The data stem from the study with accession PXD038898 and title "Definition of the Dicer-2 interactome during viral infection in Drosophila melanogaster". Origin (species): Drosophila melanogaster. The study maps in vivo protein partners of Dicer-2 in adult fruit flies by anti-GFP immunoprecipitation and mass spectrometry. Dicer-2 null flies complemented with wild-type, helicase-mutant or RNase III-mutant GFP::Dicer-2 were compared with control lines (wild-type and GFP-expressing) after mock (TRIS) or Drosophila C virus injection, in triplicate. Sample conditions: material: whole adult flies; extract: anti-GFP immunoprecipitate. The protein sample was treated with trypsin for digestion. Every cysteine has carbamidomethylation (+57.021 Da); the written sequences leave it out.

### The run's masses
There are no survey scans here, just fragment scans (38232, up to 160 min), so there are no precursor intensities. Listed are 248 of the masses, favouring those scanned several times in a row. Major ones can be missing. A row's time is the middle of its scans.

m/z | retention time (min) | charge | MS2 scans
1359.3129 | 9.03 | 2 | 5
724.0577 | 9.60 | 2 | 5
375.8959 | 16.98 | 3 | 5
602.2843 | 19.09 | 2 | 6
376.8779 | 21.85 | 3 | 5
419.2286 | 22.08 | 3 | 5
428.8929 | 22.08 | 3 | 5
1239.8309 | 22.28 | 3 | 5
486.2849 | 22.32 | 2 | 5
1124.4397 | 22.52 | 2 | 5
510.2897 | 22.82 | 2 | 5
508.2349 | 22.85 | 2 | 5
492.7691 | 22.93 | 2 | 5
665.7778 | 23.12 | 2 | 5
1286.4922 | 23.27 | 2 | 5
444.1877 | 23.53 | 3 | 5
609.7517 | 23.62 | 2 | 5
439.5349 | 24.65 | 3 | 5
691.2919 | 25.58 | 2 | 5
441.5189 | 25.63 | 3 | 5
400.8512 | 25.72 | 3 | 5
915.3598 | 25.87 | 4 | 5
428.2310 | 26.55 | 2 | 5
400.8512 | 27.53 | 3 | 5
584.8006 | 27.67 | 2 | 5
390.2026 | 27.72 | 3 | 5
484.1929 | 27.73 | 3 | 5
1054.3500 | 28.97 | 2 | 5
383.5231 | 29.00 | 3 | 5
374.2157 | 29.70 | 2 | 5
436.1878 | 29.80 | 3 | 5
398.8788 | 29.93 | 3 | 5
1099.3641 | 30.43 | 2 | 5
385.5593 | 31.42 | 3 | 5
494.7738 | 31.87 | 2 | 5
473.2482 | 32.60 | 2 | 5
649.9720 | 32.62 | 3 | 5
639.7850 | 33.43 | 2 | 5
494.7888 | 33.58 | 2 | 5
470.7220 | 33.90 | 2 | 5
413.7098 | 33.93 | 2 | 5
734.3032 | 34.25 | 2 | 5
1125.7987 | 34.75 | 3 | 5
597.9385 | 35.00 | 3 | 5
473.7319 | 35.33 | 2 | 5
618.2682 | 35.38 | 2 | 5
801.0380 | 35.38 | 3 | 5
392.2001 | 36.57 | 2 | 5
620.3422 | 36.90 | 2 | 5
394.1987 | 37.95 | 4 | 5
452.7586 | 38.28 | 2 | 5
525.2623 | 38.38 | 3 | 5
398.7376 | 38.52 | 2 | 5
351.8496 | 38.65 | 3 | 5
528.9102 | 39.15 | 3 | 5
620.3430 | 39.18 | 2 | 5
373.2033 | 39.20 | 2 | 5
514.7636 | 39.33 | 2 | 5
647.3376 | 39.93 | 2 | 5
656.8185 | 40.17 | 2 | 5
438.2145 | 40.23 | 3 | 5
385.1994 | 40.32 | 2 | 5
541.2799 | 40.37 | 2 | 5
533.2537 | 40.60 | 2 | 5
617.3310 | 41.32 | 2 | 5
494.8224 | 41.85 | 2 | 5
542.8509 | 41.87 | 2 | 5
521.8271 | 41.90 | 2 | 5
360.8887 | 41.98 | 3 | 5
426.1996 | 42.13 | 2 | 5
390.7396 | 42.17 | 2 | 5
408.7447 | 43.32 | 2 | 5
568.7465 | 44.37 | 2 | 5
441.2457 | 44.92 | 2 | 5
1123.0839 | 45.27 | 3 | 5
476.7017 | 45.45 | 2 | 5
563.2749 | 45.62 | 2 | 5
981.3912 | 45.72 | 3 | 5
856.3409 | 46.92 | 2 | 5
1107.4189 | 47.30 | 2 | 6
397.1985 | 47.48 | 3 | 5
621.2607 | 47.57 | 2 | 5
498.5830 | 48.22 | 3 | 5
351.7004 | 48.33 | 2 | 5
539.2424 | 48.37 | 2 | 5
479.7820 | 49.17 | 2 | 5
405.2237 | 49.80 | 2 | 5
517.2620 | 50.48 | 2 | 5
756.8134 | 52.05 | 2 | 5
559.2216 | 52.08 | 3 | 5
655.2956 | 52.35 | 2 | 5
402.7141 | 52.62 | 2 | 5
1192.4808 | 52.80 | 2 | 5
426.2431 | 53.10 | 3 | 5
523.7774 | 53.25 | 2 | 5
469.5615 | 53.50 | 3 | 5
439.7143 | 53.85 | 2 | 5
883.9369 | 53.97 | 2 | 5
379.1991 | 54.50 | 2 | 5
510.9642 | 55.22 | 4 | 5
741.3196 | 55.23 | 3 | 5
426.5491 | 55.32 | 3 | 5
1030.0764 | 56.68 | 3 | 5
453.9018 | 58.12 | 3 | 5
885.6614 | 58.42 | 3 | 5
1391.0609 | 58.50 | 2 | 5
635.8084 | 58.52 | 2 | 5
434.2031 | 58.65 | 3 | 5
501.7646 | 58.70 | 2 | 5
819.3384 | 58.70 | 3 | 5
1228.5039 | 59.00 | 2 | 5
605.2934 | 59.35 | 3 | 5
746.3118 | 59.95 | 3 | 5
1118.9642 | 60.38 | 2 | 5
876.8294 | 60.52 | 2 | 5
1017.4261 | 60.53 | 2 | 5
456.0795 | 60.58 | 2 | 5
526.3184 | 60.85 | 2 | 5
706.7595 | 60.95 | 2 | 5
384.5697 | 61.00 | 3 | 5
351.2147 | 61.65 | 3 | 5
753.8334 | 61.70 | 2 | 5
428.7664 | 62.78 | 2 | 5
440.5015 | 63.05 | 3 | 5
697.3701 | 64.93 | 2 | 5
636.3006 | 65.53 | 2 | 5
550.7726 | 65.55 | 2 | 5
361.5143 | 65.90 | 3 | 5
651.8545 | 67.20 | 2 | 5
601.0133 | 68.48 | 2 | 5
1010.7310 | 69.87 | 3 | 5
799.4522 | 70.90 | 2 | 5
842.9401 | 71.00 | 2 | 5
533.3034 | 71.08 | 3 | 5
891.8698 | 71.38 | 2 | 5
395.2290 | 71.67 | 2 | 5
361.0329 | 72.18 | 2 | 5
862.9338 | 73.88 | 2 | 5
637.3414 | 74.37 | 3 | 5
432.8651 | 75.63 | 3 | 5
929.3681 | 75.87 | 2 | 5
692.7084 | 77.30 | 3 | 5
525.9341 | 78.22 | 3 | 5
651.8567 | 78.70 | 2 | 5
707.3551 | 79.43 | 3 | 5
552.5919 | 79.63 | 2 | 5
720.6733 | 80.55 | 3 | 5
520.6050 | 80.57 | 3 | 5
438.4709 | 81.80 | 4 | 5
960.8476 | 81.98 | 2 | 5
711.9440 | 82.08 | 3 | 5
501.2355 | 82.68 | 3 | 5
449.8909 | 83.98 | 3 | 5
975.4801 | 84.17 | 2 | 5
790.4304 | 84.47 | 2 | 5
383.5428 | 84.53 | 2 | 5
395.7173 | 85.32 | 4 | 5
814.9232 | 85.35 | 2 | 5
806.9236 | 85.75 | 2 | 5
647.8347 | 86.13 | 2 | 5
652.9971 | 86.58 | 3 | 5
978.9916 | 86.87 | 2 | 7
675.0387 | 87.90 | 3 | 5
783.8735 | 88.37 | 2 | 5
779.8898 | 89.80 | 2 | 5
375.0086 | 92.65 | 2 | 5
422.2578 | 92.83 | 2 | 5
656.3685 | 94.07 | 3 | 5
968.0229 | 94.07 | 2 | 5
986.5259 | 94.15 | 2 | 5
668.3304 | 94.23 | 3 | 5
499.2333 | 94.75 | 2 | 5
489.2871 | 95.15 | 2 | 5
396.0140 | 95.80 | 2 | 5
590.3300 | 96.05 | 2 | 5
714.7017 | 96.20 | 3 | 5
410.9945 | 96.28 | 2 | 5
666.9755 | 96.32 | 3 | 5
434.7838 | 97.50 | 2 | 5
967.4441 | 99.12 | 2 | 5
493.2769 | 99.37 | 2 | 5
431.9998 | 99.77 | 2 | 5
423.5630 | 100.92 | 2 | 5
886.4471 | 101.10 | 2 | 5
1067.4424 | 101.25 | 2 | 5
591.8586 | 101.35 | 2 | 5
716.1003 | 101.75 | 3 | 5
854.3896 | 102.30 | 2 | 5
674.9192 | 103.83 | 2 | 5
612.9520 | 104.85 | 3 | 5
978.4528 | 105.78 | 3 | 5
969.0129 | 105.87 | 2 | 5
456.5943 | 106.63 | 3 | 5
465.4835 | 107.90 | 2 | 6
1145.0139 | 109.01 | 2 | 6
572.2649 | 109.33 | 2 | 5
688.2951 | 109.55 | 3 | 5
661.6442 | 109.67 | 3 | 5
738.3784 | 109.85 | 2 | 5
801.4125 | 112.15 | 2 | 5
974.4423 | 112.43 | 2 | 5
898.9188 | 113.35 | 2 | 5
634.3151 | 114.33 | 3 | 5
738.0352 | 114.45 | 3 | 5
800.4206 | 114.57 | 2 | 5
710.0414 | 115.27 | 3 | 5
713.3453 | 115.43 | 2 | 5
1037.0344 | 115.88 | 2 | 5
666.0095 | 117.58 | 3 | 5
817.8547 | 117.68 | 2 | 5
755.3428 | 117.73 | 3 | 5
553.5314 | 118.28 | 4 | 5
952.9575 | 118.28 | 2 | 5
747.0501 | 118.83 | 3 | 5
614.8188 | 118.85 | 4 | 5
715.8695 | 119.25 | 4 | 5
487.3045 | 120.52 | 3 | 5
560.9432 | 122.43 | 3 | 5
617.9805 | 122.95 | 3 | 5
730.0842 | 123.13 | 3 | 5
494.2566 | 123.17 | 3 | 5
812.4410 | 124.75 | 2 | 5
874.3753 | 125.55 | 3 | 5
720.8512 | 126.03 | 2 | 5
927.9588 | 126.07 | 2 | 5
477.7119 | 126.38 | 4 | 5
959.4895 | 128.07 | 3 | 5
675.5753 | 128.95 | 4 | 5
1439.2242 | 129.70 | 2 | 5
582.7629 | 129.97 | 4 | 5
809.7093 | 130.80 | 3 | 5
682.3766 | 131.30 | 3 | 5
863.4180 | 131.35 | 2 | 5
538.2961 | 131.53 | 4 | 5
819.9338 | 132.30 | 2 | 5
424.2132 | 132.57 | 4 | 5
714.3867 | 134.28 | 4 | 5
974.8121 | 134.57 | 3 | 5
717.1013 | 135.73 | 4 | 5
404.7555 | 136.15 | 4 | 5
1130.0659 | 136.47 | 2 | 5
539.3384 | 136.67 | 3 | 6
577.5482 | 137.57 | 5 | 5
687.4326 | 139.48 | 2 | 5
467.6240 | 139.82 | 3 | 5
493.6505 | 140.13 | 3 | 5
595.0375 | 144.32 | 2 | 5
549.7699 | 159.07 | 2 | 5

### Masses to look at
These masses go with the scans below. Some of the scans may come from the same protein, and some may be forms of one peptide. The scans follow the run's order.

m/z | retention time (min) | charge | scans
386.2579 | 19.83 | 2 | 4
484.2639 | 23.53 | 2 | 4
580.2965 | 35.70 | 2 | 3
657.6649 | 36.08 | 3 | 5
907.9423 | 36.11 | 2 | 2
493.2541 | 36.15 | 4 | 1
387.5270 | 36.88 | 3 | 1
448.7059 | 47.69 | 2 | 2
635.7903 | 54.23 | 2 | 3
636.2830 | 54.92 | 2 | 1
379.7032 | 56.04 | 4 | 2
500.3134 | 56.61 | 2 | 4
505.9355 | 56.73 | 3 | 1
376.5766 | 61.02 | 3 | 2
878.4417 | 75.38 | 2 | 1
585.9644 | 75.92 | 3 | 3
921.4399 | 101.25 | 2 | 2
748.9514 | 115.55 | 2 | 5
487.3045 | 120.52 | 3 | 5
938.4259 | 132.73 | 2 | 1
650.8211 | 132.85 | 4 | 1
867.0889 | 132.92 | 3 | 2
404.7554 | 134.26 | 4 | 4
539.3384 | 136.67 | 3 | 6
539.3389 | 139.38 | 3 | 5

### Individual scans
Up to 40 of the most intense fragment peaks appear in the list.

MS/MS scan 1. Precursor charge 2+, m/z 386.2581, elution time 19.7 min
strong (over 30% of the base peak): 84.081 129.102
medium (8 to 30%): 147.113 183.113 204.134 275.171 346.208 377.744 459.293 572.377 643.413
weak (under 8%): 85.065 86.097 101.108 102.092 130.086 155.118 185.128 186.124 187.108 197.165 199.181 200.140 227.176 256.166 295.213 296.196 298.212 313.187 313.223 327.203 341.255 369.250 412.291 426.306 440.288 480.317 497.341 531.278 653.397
Explained peaks:
- y1 +K, 147.11
- y2 +G, 204.13
- y3 +A, 275.17
- y4 +A, 346.21
- y5 +I, 459.29
- y6 +L, 572.38
- y7 +A, 643.41
- b2 +KA, 200.14
- b3 +L, 313.22
- b4 +I, 426.31
- b5 +A, 497.34
- y1-H2O, 129.10
- y1-NH3, 130.09
- y2-H2O, 186.12
- y2-NH3, 187.11
- b2-NH3, 183.11
- b3-H2O, 295.21
- b3-NH3, 296.20
- b5-NH3, 480.32
- a1, 101.11
- prec-NH3^2, 377.74
- internal-AL, 185.13
- internal-LI-CO, 199.18
- internal-LI, 227.18
- internal-IAA, 256.17
- internal-ALI, 298.21
- internal-IAAG, 313.19
- internal-ALIA, 369.25
- immonium K-NH3, 84.08
- immonium L/I, 86.10
Candidates, best first:
* KALIAAGK, probability 99%

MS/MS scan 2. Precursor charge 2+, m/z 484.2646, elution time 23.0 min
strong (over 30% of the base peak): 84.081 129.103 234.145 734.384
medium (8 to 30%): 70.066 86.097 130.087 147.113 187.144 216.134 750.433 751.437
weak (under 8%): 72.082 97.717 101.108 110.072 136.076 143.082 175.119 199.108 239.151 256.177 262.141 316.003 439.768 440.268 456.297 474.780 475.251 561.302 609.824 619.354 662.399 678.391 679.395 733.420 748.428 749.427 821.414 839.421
Explained peaks:
- y1 +K, 147.11
- y2 +S, 234.15
- b2 +VR, 256.18
- b4 +TV, 456.30
- b5 +Y, 619.35
- b6 +D, 734.38
- b7 +S, 821.41
- y1-H2O, 129.10
- y1-NH3, 130.09
- y2-H2O, 216.13
- b2-NH3, 239.15
- immonium V, 72.08
- immonium K-NH3, 84.08
- immonium K, 101.11
- immonium Y, 136.08
Candidates, best first:
* VRTVYDSK, probability 99%

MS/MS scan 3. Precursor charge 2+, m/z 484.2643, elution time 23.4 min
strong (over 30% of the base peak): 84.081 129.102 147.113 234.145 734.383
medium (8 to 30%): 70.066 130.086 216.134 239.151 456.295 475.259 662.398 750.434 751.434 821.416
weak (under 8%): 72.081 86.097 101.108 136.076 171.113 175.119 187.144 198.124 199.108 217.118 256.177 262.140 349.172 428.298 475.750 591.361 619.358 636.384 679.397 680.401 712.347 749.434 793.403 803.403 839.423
Same precursor as scan 2 and at about the same time. Shared peaks include scan 2's b2, b4, b5, b6, b7, y1 and y2.
Explained peaks:
- y1 +K, 147.11
- y2 +S, 234.15
- y3 +D, 349.17
- y6 +TVY, 712.35
- b2 +VR, 256.18
- b4 +TV, 456.30
- b5 +Y, 619.36
- b6 +D, 734.38
- b7 +S, 821.42
- y1-H2O, 129.10
- y1-NH3, 130.09
- y2-H2O, 216.13
- y2-NH3, 217.12
- b2-NH3, 239.15
- b7-H2O, 803.40
- a4, 428.30
- a5, 591.36
- prec-H2O^2, 475.26
- prec-NH3^2, 475.75
- immonium V, 72.08
- immonium K-NH3, 84.08
- immonium K, 101.11
- immonium Y, 136.08
Candidates, best first:
* VRTVYDSK, probability 99%

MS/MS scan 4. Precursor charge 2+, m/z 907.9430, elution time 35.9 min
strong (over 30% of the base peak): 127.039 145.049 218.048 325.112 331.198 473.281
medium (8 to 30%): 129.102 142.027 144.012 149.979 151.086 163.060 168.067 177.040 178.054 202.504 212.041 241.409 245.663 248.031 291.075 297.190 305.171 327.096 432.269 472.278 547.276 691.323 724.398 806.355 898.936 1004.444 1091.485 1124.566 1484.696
Explained peaks:
- y3 +PSK, 331.20
- y5 +SE, 547.28
- y7 +GS, 691.32
- y8 +N[+0.9840], 806.36
- y10 +PT, 1004.44
- y11 +S, 1091.49
- b3 +KPA, 297.19
- b7, 724.40
- b11, 1124.57
- b15, 1484.70
- y1-H2O, 129.10
- prec-H2O^2, 898.94
Candidates, best first:
* KPAAQEVSPTN[+0.9840]GSSEPSK, probability 90%

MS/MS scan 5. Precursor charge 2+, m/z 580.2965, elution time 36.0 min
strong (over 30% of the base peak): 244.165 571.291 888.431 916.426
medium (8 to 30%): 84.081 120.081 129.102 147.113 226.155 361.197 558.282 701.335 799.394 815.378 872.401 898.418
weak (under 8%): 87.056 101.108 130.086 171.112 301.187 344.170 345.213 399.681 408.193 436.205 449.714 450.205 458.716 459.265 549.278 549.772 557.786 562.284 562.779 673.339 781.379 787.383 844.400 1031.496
Explained peaks:
- y1 +K, 147.11
- y2 +P, 244.17
- y3 +T, 345.21
- y7, 799.39
- b3 +FGR, 361.20
- b6 +PNE, 701.34
- b7 +N, 815.38
- b7^2, 408.19
- b8 +T, 916.43
- b8^2, 458.72
- y1-H2O, 129.10
- y1-NH3, 130.09
- y2-H2O, 226.16
- y7-H2O, 781.38
- b3-NH3, 344.17
- b7-NH3^2, 399.68
- b8-H2O, 898.42
- b8-H2O^2, 449.71
- b8-NH3^2, 450.21
- a6, 673.34
- a7, 787.38
- a8, 888.43
- prec-H2O^2, 571.29
- immonium K-NH3, 84.08
- immonium N, 87.06
- immonium K, 101.11
- immonium F, 120.08
Candidates, best first:
* FGRPNENTPK, probability 99%

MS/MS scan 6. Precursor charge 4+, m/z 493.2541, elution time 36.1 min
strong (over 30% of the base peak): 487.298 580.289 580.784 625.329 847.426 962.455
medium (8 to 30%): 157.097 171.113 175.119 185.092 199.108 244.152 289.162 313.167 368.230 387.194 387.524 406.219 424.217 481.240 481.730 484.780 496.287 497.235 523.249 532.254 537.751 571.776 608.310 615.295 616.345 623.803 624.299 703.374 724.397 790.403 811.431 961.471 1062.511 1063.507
Explained peaks:
- y1 +R, 175.12
- y4 +PSK, 487.30
- y4^2, 244.15
- y5 +E, 616.35
- y6 +S, 703.37
- y7 +S, 790.40
- y8 +G, 847.43
- y8^2, 424.22
- y9 +N, 961.47
- y9^2, 481.24
- y10 +T, 1062.51
- y11^2 +P, 580.29
- y11^3, 387.19
- y12^2 +S, 623.80
- b4, 368.23
- b5 +Q, 496.29
- b6 +E, 625.33
- b6^2, 313.17
- b7 +V, 724.40
- b8 +S, 811.43
- b8^2, 406.22
- y10-NH3^2, 523.25
- y11-NH3^2, 571.78
- y12-NH3^2, 615.30
- b6-NH3, 608.31
- internal-SP-CO, 157.10
- internal-PT-CO, 171.11
- internal-SP, 185.09
- internal-PT, 199.11
- internal-PAAQE, 497.24
Candidates, best first:
* KPAAQEVSPTNGSSEPSKR, probability 99%

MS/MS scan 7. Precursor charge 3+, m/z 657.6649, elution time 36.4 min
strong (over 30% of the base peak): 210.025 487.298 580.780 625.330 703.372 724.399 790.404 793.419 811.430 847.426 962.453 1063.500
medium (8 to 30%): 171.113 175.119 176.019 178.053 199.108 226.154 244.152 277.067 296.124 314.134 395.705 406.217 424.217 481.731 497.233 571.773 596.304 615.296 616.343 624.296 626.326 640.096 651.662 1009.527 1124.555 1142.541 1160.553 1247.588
Against scan 6, this peptide measures about 0.99 Da heavier. The peaks in common include that scan's y1, y4, y4^2, y5, y6, y7, y8 and y8^2. Moved by the same mass, divided by the ion's charge: scan 6's y9 to 962.45, y9^2 to 481.73, y10 to 1063.50, y11^2 to 580.78, y12^2 to 624.30.
Explained peaks:
- y1 +R, 175.12
- y4 +PSK, 487.30
- y4^2, 244.15
- y5 +E, 616.34
- y6 +S, 703.37
- y7 +S, 790.40
- y7^2, 395.71
- y8 +G, 847.43
- y8^2, 424.22
- y9 +N[+0.9840], 962.45
- y9^2, 481.73
- y10 +T, 1063.50
- y11 +P, 1160.55
- y11^2, 580.78
- y12 +S, 1247.59
- y12^2, 624.30
- b2 +KP, 226.15
- b6, 625.33
- b7 +V, 724.40
- b8 +S, 811.43
- b8^2, 406.22
- b10 +PT, 1009.53
- b11 +N[+0.9840], 1124.56
- y11-H2O, 1142.54
- y11-H2O^2, 571.77
- y12-H2O^2, 615.30
- b8-H2O, 793.42
- prec-H2O^3, 651.66
- internal-PT-CO, 171.11
- internal-PT, 199.11
- internal-PTN[+0.9840]-H2O, 296.12
- internal-PTN[+0.9840], 314.13
- internal-PAAQE, 497.23
- internal-PAAQEV, 596.30
Candidates, best first:
* KPAAQEVSPTN[+0.9840]GSSEPSKR, probability 99%

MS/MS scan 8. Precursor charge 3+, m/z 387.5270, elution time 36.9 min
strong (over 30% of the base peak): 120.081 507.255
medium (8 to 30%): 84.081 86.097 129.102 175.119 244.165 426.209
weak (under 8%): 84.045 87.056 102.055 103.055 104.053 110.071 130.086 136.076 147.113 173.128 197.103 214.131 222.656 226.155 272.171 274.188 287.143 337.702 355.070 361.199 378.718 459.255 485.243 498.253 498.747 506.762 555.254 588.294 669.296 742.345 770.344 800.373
Against scan 5, the neutral mass is about 0.98 Da heavier. The peaks in common include that scan's b3, y1 and y2. Moved by the same mass: scan 5's y7 to 800.37.
Explained peaks:
- y1 +K, 147.11
- y2 +P, 244.17
- y4 +NT, 459.26
- y5 +E, 588.29
- y7 +PN[+0.9840], 800.37
- y9^2 +GR, 507.26
- b3 +FGR, 361.20
- b5^2 +PN[+0.9840], 287.14
- y1-H2O, 129.10
- y1-NH3, 130.09
- y2-H2O, 226.16
- y9-H2O^2, 498.25
- y9-NH3^2, 498.75
- internal-GR, 214.13
- internal-GRPN[+0.9840], 426.21
- immonium E-H2O, 84.05
- immonium K-NH3, 84.08
- immonium N, 87.06
- immonium E, 102.06
- immonium F, 120.08
Candidates, best first:
* FGRPN[+0.9840]ENTPK, probability 95%

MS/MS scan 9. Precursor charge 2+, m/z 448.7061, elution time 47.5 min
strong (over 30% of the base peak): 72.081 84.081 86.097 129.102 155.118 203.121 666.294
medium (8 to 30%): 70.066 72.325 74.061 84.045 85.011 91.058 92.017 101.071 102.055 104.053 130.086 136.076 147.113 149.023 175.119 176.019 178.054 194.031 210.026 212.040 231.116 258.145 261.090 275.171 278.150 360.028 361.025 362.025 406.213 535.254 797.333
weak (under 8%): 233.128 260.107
Explained peaks:
- y1 +K, 147.11
- y2 +Q, 275.17
- y3 +M, 406.21
- y4 +E, 535.25
- y5 +M, 666.29
- y6 +M, 797.33
- b2 +VM, 231.12
- y1-H2O, 129.10
- y1-NH3, 130.09
- y2-NH3, 258.15
- a2, 203.12
- internal-MQ, 260.11
- internal-ME, 261.09
- immonium V, 72.08
- immonium E-H2O, 84.05
- immonium K-NH3, 84.08
- immonium Q, 101.07
- immonium E, 102.06
- immonium M, 104.05
Candidates, best first:
* VMMEMQK, probability 99%

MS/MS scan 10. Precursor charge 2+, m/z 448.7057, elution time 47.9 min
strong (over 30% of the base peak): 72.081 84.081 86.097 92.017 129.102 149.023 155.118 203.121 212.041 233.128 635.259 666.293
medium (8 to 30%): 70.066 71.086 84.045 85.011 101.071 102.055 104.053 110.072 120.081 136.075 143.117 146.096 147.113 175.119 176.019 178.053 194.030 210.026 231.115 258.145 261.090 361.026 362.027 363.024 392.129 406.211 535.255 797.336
The same precursor as scan 9 and at about the same time. The peaks in common include scan 9's b2, y1, y3, y4, y5 and y6.
Explained peaks:
- y1 +K, 147.11
- y3 +MQ, 406.21
- y4 +E, 535.26
- y5 +M, 666.29
- y6 +M, 797.34
- b2 +VM, 231.12
- y1-H2O, 129.10
- y2-NH3, 258.15
- a2, 203.12
- internal-MME, 392.13
- immonium V, 72.08
- immonium E-H2O, 84.05
- immonium K-NH3, 84.08
- immonium Q, 101.07
- immonium E, 102.06
- immonium M, 104.05
Candidates, best first:
* VMMEMQK, probability 99%

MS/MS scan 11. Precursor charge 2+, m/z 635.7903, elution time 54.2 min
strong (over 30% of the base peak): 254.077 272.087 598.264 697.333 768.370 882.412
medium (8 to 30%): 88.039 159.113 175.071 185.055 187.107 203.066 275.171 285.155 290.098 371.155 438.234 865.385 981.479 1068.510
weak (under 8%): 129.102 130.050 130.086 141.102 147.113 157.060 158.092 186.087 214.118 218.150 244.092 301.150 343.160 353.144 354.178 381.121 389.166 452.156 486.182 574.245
Explained peaks:
- y1 +K, 147.11
- y2 +A, 218.15
- y3 +G, 275.17
- y4 +Y, 438.23
- y5 +C, 598.26
- y6 +V, 697.33
- y7 +A, 768.37
- y8 +N, 882.41
- y9 +V, 981.48
- y10 +S, 1068.51
- b2 +DS, 203.07
- b3 +S, 290.10
- b4 +V, 389.17
- b6 +NA, 574.25
- y1-H2O, 129.10
- y1-NH3, 130.09
- y8-NH3, 865.39
- b2-H2O, 185.06
- b3-H2O, 272.09
- b4-H2O, 371.16
- b5-NH3, 486.18
- a1, 88.04
- a2, 175.07
- internal-NA-CO, 158.09
- internal-SV-CO, 159.11
- internal-NA, 186.09
- internal-SV, 187.11
- internal-VN, 214.12
- internal-VNA, 285.16
- internal-SVN, 301.15
- internal-CYG, 381.12
- internal-CYGA, 452.16
Candidates, best first:
* DSSVNAVCYGAK, probability 99%

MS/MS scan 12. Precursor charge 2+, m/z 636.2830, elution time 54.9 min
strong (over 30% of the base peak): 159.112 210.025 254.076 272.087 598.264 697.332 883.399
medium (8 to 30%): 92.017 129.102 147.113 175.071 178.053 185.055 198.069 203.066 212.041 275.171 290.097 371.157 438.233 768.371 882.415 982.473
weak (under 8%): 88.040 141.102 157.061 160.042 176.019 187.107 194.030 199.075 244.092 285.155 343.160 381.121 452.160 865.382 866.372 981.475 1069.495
Against scan 11, the neutral mass is about 0.99 Da heavier. Recurring here: scan 11's b2, b3, y1, y3, y4, y5, y6 and y7. Moved by the same mass: that scan's y8 to 883.40, y9 to 982.47, y10 to 1069.50.
Explained peaks:
- y1 +K, 147.11
- y3 +GA, 275.17
- y4 +Y, 438.23
- y5 +C, 598.26
- y6 +V, 697.33
- y7 +A, 768.37
- y8 +N[+0.9840], 883.40
- y9 +V, 982.47
- y10 +S, 1069.50
- b2 +DS, 203.07
- b3 +S, 290.10
- y1-H2O, 129.10
- y8-NH3, 866.37
- b2-H2O, 185.06
- b3-H2O, 272.09
- b4-H2O, 371.16
- a1, 88.04
- a2, 175.07
- internal-SV-CO, 159.11
- internal-SV, 187.11
- internal-CYG, 381.12
- internal-CYGA, 452.16
Candidates, best first:
* DSSVN[+0.9840]AVCYGAK, probability 99%

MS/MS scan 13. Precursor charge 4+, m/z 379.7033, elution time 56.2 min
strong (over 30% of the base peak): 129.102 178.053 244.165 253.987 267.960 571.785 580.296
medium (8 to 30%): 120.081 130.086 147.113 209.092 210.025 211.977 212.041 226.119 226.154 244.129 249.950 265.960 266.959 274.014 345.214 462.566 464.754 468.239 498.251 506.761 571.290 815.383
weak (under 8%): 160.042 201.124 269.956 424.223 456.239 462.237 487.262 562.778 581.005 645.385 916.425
Relative to scan 5, this peptide measures about 356.21 Da heavier. Shared peaks include scan 5's y1, y2 and y3.
Explained peaks:
- y1 +K, 147.11
- y2 +P, 244.17
- y3 +T, 345.21
- y9^2, 506.76
- y10^2 +F, 580.30
- y12^3 +DK, 468.24
- b8^2, 464.75
- y1-H2O, 129.10
- y1-NH3, 130.09
- y2-H2O, 226.15
- y9-NH3^2, 498.25
- y10-H2O^2, 571.29
- y10-NH3^2, 571.79
- b4-NH3^2, 244.13
- b8-NH3^2, 456.24
- a2, 201.12
- immonium F, 120.08
Candidates, best first:
* LDKFGRPNENTPK, probability 99%

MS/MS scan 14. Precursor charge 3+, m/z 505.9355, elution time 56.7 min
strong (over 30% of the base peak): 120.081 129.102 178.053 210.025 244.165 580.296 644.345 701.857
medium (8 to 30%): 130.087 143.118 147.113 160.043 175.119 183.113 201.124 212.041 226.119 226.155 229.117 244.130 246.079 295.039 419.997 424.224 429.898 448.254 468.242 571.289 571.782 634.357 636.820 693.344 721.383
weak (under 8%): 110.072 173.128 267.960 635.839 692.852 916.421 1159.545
The same neutral mass as scan 13, at another charge. The peaks in common include scan 13's y1, y2, y10^2 and y12^3.
Explained peaks:
- y1 +K, 147.11
- y2 +P, 244.17
- y10^2, 580.30
- y11^2 +K, 644.35
- y11^3, 429.90
- y12^2 +D, 701.86
- y12^3, 468.24
- b2 +LD, 229.12
- b11^2, 636.82
- y1-H2O, 129.10
- y1-NH3, 130.09
- y2-H2O, 226.16
- y10-H2O^2, 571.29
- y10-NH3^2, 571.78
- y12-H2O^2, 692.85
- y12-NH3^2, 693.34
- b4-NH3^2, 244.13
- a2, 201.12
- immonium F, 120.08
Candidates, best first:
* LDKFGRPNENTPK, probability 90%

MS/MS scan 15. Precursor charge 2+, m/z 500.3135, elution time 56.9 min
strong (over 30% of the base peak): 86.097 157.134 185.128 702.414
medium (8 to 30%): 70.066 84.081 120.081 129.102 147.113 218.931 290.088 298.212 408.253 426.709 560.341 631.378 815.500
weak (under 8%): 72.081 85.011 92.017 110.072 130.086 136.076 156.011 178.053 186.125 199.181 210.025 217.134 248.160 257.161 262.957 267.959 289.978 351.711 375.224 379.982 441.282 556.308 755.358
Explained peaks:
- y1 +K, 147.11
- y3 +LD, 375.22
- y5 +GK, 560.34
- y6 +A, 631.38
- y7 +A, 702.41
- y7^2, 351.71
- y8 +I, 815.50
- y8^2, 408.25
- b2 +AL, 185.13
- b3 +I, 298.21
- y1-H2O, 129.10
- y1-NH3, 130.09
- a2, 157.13
- internal-GK, 186.13
- internal-AGK, 257.16
- immonium K-NH3, 84.08
- immonium L/I, 86.10
Candidates, best first:
* ALIAAGKLDK, probability 99%

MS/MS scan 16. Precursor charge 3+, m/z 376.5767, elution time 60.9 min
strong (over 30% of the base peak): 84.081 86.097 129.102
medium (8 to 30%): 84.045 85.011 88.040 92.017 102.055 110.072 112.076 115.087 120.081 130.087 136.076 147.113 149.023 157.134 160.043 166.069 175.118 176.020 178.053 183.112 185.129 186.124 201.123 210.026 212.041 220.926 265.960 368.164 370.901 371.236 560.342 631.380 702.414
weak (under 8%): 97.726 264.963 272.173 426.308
Against scan 15, this peptide measures about 128.10 Da heavier. The peaks in common include scan 15's y1, y5, y6 and y7. Shifted by that mass: scan 15's b3 to 426.31 (b4 here).
Explained peaks:
- y1 +K, 147.11
- y5, 560.34
- y6 +A, 631.38
- y7 +A, 702.41
- b4, 426.31
- y1-H2O, 129.10
- y1-NH3, 130.09
- b2-NH3, 183.11
- prec-NH3^3, 370.90
- immonium K-NH3, 84.08
- immonium L/I, 86.10
- immonium D, 88.04
Candidates, best first:
* KALIAAGKLDK, probability 90%

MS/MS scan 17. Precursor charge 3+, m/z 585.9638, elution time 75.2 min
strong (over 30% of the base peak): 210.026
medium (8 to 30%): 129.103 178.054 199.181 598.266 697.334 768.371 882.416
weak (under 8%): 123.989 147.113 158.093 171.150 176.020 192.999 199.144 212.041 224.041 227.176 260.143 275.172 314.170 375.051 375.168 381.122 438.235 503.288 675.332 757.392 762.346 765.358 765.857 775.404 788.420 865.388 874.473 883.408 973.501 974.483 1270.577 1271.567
Relative to scan 11, the neutral mass is about 485.30 Da heavier. Shared peaks include that scan's y1, y3, y4, y5, y6, y7 and y8. Shifted by that mass: scan 11's b3 to 775.40 (b7 here), b4 to 874.47 (b8 here).
Explained peaks:
- y1 +K, 147.11
- y3 +GA, 275.17
- y4 +Y, 438.24
- y5 +C, 598.27
- y6 +V, 697.33
- y7 +A, 768.37
- y8 +N, 882.42
- y12, 1270.58
- y14^2 +MK, 765.36
- b2 +II, 227.18
- b7, 775.40
- b8 +V, 874.47
- y1-H2O, 129.10
- y8-NH3, 865.39
- b7-H2O, 757.39
- a2, 199.18
- internal-MKD, 375.17
- internal-CYG, 381.12
- y14^2 isotope, 765.86
Candidates, best first:
* IIMKDSSVNAVCYGAK, probability 99%

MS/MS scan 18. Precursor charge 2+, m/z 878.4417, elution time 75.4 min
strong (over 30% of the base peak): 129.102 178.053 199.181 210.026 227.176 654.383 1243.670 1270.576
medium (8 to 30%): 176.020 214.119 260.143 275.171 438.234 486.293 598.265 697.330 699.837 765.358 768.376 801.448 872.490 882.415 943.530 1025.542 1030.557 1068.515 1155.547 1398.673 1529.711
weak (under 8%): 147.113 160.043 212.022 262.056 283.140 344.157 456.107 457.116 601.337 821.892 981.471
Same neutral mass as scan 17, in a different charge state and at about the same time. Shared peaks include scan 17's y3, y4, y5, y6, y7, y8, y12 and y14^2.
Explained peaks:
- y1 +K, 147.11
- y3 +GA, 275.17
- y4 +Y, 438.23
- y5 +C, 598.27
- y6 +V, 697.33
- y7 +A, 768.38
- y8 +N, 882.42
- y10 +SV, 1068.52
- y11 +S, 1155.55
- y12 +D, 1270.58
- y13 +K, 1398.67
- y13^2, 699.84
- y14 +M, 1529.71
- y14^2, 765.36
- b2 +II, 227.18
- b5 +MKD, 601.34
- y1-H2O, 129.10
- a2, 199.18
- internal-VN, 214.12
- internal-MK, 260.14
Candidates, best first:
* IIMKDSSVNAVCYGAK, probability 99%

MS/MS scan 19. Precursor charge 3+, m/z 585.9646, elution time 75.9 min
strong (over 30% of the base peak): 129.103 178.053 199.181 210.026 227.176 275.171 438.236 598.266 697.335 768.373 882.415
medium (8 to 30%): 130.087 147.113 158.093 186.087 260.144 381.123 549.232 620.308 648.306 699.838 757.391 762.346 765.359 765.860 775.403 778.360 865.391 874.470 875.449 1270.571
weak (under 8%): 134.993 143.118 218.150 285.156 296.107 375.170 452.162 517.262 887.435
The same precursor as scan 17. Recurring here: that scan's y3, y4, y5, y6, y7, y8, y12 and y14^2.
Explained peaks:
- y1 +K, 147.11
- y2 +A, 218.15
- y3 +G, 275.17
- y4 +Y, 438.24
- y5 +C, 598.27
- y6 +V, 697.34
- y7 +A, 768.37
- y8 +N, 882.42
- y12, 1270.57
- y13^2 +K, 699.84
- y14^2 +M, 765.36
- b2 +II, 227.18
- b7, 775.40
- b8 +V, 874.47
- y1-H2O, 129.10
- y1-NH3, 130.09
- y8-NH3, 865.39
- b7-H2O, 757.39
- a2, 199.18
- internal-NA-CO, 158.09
- internal-NA, 186.09
- internal-MK, 260.14
- internal-VNA, 285.16
- internal-MKD, 375.17
- internal-CYG, 381.12
- internal-CYGA, 452.16
- y14^2 isotope, 765.86
Candidates, best first:
* IIMKDSSVNAVCYGAK, probability 99%

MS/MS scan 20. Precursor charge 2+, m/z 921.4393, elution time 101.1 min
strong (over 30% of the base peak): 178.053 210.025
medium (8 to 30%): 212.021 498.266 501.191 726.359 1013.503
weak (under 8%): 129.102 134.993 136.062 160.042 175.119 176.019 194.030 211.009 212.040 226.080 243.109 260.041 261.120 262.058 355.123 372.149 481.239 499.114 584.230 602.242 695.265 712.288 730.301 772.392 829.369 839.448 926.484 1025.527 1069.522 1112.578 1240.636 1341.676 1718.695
Explained peaks:
- y1 +R, 175.12
- y4 +PPE, 498.27
- y6 +PM, 726.36
- y7 +L, 839.45
- y8 +S, 926.48
- y9 +S, 1013.50
- y10 +V, 1112.58
- y11 +Q, 1240.64
- y12 +T, 1341.68
- b3 +[+42.0106]-SNQ, 372.15
- b4 +E, 501.19
- b5 +T, 602.24
- b6 +Q, 730.30
- b7 +V, 829.37
- y4-NH3, 481.24
- b2-H2O, 226.08
- b3-NH3, 355.12
- b5-H2O, 584.23
- b6-H2O, 712.29
Candidates, best first:
* [+42.0106]-SNQETQVSSLPMPPER, probability 99%

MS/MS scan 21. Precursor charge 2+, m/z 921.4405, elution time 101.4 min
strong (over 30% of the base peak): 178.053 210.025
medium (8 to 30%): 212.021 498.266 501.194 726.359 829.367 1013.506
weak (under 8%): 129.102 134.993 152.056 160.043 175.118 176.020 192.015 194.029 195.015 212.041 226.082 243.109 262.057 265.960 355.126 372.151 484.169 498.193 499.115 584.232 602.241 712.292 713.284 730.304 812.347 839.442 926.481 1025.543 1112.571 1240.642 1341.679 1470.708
Same precursor as scan 20 and at about the same time. The peaks in common include that scan's y4, y6, y7, y8, y9, y10, y11 and y12.
Explained peaks:
- y1 +R, 175.12
- y4 +PPE, 498.27
- y6 +PM, 726.36
- y7 +L, 839.44
- y8 +S, 926.48
- y9 +S, 1013.51
- y10 +V, 1112.57
- y11 +Q, 1240.64
- y12 +T, 1341.68
- b3 +[+42.0106]-SNQ, 372.15
- b4 +E, 501.19
- b5 +T, 602.24
- b6 +Q, 730.30
- b7 +V, 829.37
- b2-H2O, 226.08
- b3-NH3, 355.13
- b4-NH3, 484.17
- b5-H2O, 584.23
- b6-H2O, 712.29
- b7-NH3, 812.35
- internal-NQ, 243.11
Candidates, best first:
* [+42.0106]-SNQETQVSSLPMPPER, probability 99%

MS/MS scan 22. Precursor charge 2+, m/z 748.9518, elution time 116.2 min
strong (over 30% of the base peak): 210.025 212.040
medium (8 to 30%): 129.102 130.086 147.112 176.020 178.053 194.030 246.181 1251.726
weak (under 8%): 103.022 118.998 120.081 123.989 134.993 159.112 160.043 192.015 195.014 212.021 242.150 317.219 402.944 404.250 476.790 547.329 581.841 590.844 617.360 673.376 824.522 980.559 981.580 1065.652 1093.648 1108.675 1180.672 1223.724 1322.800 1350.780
Explained peaks:
- y1 +K, 147.11
- y2 +V, 246.18
- y3 +A, 317.22
- y4 +S, 404.25
- y8, 824.52
- y10 +QR, 1108.68
- b3 +GAL, 242.15
- b6 +FQR, 673.38
- b9 +PPL, 980.56
- b10 +I, 1093.65
- b10^2, 547.33
- b11 +S, 1180.67
- b11^2, 590.84
- b12 +A, 1251.73
- b13 +V, 1350.78
- y1-H2O, 129.10
- y1-NH3, 130.09
- b11-H2O^2, 581.84
- b12-H2O^2, 617.36
- a10, 1065.65
- a12, 1223.72
- immonium F, 120.08
Candidates, best first:
* GALFQRPPLISAVK, probability 99%

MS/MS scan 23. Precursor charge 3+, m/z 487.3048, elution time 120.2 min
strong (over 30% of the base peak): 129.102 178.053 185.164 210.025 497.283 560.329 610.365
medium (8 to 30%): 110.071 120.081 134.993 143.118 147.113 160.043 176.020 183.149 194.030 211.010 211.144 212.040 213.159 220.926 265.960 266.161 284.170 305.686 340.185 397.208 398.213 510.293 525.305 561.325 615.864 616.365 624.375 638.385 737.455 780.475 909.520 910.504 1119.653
Explained peaks:
- y1 +K, 147.11
- y2 +H, 284.17
- y3 +N, 398.21
- y4 +V, 497.28
- y5 +L, 610.37
- y5^2, 305.69
- y7 +GL, 780.48
- y8 +E, 909.52
- y10 +PL, 1119.65
- y10^2, 560.33
- y11^2 +K, 624.38
- b2 +VI, 213.16
- b7, 737.46
- y1-H2O, 129.10
- y2-H2O, 266.16
- y11-NH3^2, 615.86
- b4-NH3^2, 211.14
- a2, 185.16
- internal-PLE, 340.19
- internal-PLEG, 397.21
- internal-PLEGL, 510.29
- immonium H, 110.07
- y11-NH3^2 isotope, 616.37
Candidates, best first:
* VIKPLEGLLVNHK, probability 99%

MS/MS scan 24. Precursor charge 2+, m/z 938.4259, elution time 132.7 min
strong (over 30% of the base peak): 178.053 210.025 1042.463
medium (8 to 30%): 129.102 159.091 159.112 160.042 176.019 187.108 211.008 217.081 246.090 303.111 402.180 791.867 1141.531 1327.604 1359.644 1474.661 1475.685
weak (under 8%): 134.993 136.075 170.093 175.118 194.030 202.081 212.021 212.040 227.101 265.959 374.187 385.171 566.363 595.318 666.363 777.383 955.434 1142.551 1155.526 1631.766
Explained peaks:
- y1 +R, 175.12
- y5, 595.32
- y6 +A, 666.36
- y8 +CE, 955.43
- y9 +S, 1042.46
- y10 +V, 1141.53
- y11 +W, 1327.60
- y12 +F, 1474.66
- b2 +NM, 246.09
- b3 +G, 303.11
- b4 +V, 402.18
- y7-H2O, 777.38
- a4, 374.19
- immonium Y, 136.08
- immonium W, 159.09
Candidates, best first:
* NMGVFWVSCEAGSYIR, probability 99%

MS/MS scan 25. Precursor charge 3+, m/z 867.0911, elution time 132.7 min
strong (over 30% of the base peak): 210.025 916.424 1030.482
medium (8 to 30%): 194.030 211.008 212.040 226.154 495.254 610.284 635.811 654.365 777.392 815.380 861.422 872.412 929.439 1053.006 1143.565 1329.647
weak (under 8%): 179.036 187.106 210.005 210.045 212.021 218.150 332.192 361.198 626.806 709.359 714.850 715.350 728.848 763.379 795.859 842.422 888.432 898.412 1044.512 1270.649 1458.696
Relative to scan 5, the neutral mass is about 1439.67 Da heavier. The peaks in common include scan 5's b3, b7 and b8.
Explained peaks:
- y2 +AK, 218.15
- y3 +N, 332.19
- y4 +Y, 495.25
- y5 +D, 610.28
- y6 +V, 709.36
- y7 +Y, 872.41
- y8 +G, 929.44
- y9 +T, 1030.48
- y10 +L, 1143.57
- y11 +W, 1329.65
- y12 +E, 1458.70
- y14^2 +PK, 842.42
- b3 +FGR, 361.20
- b7, 815.38
- b8 +T, 916.42
- b11^2 +PKE, 635.81
- b12^2 +W, 728.85
- b18^2, 1053.01
- b8-H2O, 898.41
- b11-H2O^2, 626.81
- a8, 888.43
- prec-NH3^3, 861.42
- internal-PK, 226.15
- internal-PKEWL, 654.37
Candidates, best first:
* FGRPNENTPKEWLTGYVDYNAK, probability 99%

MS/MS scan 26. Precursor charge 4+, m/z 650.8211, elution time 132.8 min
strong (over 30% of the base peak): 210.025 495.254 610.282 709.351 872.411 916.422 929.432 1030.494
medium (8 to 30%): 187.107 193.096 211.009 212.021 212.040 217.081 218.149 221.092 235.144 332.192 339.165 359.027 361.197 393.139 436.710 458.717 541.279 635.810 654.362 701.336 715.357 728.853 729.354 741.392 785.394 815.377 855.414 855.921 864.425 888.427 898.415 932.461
Explained peaks:
- y2 +AK, 218.15
- y3 +N, 332.19
- y4 +Y, 495.25
- y5 +D, 610.28
- y6 +V, 709.35
- y7 +Y, 872.41
- y7^2, 436.71
- y8 +G, 929.43
- b3 +FGR, 361.20
- b6 +PNE, 701.34
- b7 +N, 815.38
- b8 +T, 916.42
- b8^2, 458.72
- b11^2 +PKE, 635.81
- b12^2 +W, 728.85
- b13^2 +L, 785.39
- b15^2 +TG, 864.43
- b8-H2O, 898.42
- b15-H2O^2, 855.41
- b15-NH3^2, 855.92
- a8, 888.43
- internal-GY-CO, 193.10
- internal-GY, 221.09
- internal-DYN, 393.14
- internal-PKEW, 541.28
- internal-PKEWL, 654.36
- b12^2 isotope, 729.35
Candidates, best first:
* FGRPNENTPKEWLTGYVDYNAK picked at isotope +1, probability 99%

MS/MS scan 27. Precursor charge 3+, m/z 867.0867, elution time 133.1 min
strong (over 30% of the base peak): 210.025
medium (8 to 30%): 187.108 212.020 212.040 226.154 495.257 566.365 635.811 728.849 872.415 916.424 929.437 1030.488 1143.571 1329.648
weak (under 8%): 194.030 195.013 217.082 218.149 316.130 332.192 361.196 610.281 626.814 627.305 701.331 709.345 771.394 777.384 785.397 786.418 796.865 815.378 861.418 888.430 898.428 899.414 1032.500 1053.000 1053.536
The same precursor as scan 25 and at about the same time. Recurring here: scan 25's y4, y5, y6, y7, y8, y9, y10 and y11.
Explained peaks:
- y2 +AK, 218.15
- y3 +N, 332.19
- y4 +Y, 495.26
- y5 +D, 610.28
- y6 +V, 709.35
- y7 +Y, 872.42
- y8 +G, 929.44
- y9 +T, 1030.49
- y10 +L, 1143.57
- y11 +W, 1329.65
- b3 +FGR, 361.20
- b6 +PNE, 701.33
- b7 +N, 815.38
- b8 +T, 916.42
- b11^2 +PKE, 635.81
- b12^2 +W, 728.85
- b13^2 +L, 785.40
- b18^2, 1053.00
- b8-H2O, 898.43
- b11-H2O^2, 626.81
- b11-NH3^2, 627.31
- a8, 888.43
- prec-NH3^3, 861.42
- internal-PK, 226.15
- internal-EW, 316.13
Candidates, best first:
* FGRPNENTPKEWLTGYVDYNAK, probability 99%

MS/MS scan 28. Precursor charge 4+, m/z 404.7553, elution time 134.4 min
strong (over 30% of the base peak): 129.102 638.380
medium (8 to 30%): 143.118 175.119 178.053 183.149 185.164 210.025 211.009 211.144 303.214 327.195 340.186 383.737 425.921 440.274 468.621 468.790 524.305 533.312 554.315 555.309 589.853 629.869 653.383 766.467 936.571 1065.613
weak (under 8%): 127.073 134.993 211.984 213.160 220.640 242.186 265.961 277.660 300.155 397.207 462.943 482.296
Compared with scan 23, this peptide measures about 156.10 Da heavier. The peaks in common include that scan's b2. Shifted by that mass: scan 23's y1 to 303.21 (y2 here), y2 to 440.27 (y3 here), y3 to 554.32 (y4 here), y4 to 653.38 (y5 here), y5 to 766.47 (y6 here).
Explained peaks:
- y1 +R, 175.12
- y2 +K, 303.21
- y3 +H, 440.27
- y3^2, 220.64
- y4 +N, 554.32
- y4^2, 277.66
- y5 +V, 653.38
- y5^2, 327.20
- y6 +L, 766.47
- y6^2, 383.74
- y8 +GL, 936.57
- y8^2, 468.79
- y9 +E, 1065.61
- y9^2, 533.31
- y10^2 +L, 589.85
- y11^2 +P, 638.38
- y11^3, 425.92
- y12^3 +K, 468.62
- b2 +VI, 213.16
- y9-H2O^2, 524.31
- y11-NH3^2, 629.87
- b4-NH3^2, 211.14
- a2, 185.16
- internal-IK, 242.19
- internal-LEG, 300.16
- internal-PLE, 340.19
- internal-PLEG, 397.21
Candidates, best first:
* VIKPLEGLLVNHKR, probability 99%

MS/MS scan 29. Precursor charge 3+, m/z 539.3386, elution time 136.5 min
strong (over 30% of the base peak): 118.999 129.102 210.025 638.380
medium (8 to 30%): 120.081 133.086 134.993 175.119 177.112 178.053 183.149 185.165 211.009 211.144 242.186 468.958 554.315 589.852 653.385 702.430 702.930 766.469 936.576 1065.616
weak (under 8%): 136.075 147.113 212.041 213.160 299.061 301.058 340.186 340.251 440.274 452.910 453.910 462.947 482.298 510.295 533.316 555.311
Same neutral mass as scan 28, in a different charge state, but 2 min later. Recurring here: that scan's y4, y5, y6, y8, y9, y9^2, y10^2 and y11^2.
Explained peaks:
- y1 +R, 175.12
- y3 +HK, 440.27
- y4 +N, 554.32
- y5 +V, 653.39
- y6 +L, 766.47
- y8 +GL, 936.58
- y9 +E, 1065.62
- y9^2, 533.32
- y10^2 +L, 589.85
- y11^2 +P, 638.38
- y12^2 +K, 702.43
- b2 +VI, 213.16
- b4-NH3^2, 211.14
- a2, 185.17
- internal-PLE, 340.19
- internal-PLEGL, 510.30
- y12^2 isotope, 702.93
Candidates, best first:
* VIKPLEGLLVNHKR, probability 99%

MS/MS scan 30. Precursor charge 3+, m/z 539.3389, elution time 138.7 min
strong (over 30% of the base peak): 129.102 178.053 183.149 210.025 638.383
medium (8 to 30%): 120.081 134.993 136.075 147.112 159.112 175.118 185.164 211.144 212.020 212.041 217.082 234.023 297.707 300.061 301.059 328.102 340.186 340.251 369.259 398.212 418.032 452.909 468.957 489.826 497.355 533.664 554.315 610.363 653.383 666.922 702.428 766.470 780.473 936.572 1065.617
Explained peaks: -
Candidates, best first: unknown

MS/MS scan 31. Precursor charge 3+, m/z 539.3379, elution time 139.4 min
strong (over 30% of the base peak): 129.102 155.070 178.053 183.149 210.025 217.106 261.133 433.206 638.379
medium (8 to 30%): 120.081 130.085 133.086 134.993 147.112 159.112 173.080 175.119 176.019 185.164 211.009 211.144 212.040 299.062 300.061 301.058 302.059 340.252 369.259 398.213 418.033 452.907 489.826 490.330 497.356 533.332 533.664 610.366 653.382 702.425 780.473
Relative to scan 23, the neutral mass is about 156.10 Da heavier. Recurring here: that scan's y1, y3, y5 and y7. Shifted by that mass: that scan's b2 to 369.26 (b3 here).
Explained peaks:
- y1 +K, 147.11
- y3 +NH, 398.21
- y5 +LV, 610.37
- y7 +GL, 780.47
- b3 +RVI, 369.26
- b4 +K, 497.36
- y1-H2O, 129.10
- y1-NH3, 130.09
- b2-NH3^2, 120.08
- prec-H2O^3, 533.33
- prec-NH3^3, 533.66
Candidates, best first:
* RVIKPLEGLLVNHK, probability 90%

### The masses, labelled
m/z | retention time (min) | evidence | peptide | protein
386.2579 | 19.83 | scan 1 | KALIAAGK | Nop60B
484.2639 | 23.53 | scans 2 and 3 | VRTVYDSK | Nop60B
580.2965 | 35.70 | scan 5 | FGRPNENTPK | Nop60B
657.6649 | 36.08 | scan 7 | KPAAQEVSPTN[+0.9840]GSSEPSKR | Nop60B
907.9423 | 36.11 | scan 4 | KPAAQEVSPTN[+0.9840]GSSEPSK | Nop60B
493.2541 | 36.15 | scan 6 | KPAAQEVSPTNGSSEPSKR | Nop60B
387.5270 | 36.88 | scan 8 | FGRPN[+0.9840]ENTPK | Nop60B
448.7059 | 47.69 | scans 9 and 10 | VMMEMQK | MED7
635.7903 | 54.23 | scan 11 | DSSVNAVCYGAK | Nop60B
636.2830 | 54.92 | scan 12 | DSSVN[+0.9840]AVCYGAK | Nop60B
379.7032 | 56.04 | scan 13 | LDKFGRPNENTPK | Nop60B
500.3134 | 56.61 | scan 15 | ALIAAGKLDK | Nop60B
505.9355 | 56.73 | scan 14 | LDKFGRPNENTPK | Nop60B
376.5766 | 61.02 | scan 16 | KALIAAGKLDK | Nop60B
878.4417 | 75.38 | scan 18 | IIMKDSSVNAVCYGAK | Nop60B
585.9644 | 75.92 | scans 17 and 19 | IIMKDSSVNAVCYGAK | Nop60B
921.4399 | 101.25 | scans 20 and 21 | [+42.0106]-SNQETQVSSLPMPPER | MED7
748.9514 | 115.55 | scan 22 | GALFQRPPLISAVK | Nop60B
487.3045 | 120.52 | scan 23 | VIKPLEGLLVNHK | Nop60B
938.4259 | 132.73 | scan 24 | NMGVFWVSCEAGSYIR | Nop60B
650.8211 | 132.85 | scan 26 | FGRPNENTPKEWLTGYVDYNAK picked at isotope +1 | Nop60B
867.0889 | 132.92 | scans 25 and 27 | FGRPNENTPKEWLTGYVDYNAK | Nop60B
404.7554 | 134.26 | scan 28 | VIKPLEGLLVNHKR | Nop60B
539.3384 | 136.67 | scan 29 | VIKPLEGLLVNHKR | Nop60B
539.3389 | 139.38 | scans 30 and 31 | RVIKPLEGLLVNHK | Nop60B

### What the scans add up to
- Scans 1, 2, 3, 4, 5, 6, 7, 8, 11, 12, 13, 14, 15, 16, 17, 18, 19, 22, 23, 24, 25, 26, 27, 28, 29 and 31: 16 peptides of H/ACA ribonucleoprotein complex subunit 4 (Nop60B, O44081). These scans cover residues 176-189, 194-201, 210-225, 282-312 and 388-439 of its 508 residues.
- Scans 9, 10, 20 and 21: 2 peptides of Mediator of RNA polymerase II transcription subunit 7 (MED7, Q9GYV9). These scans cover residues 2-17 and 139-145 of its 220 residues.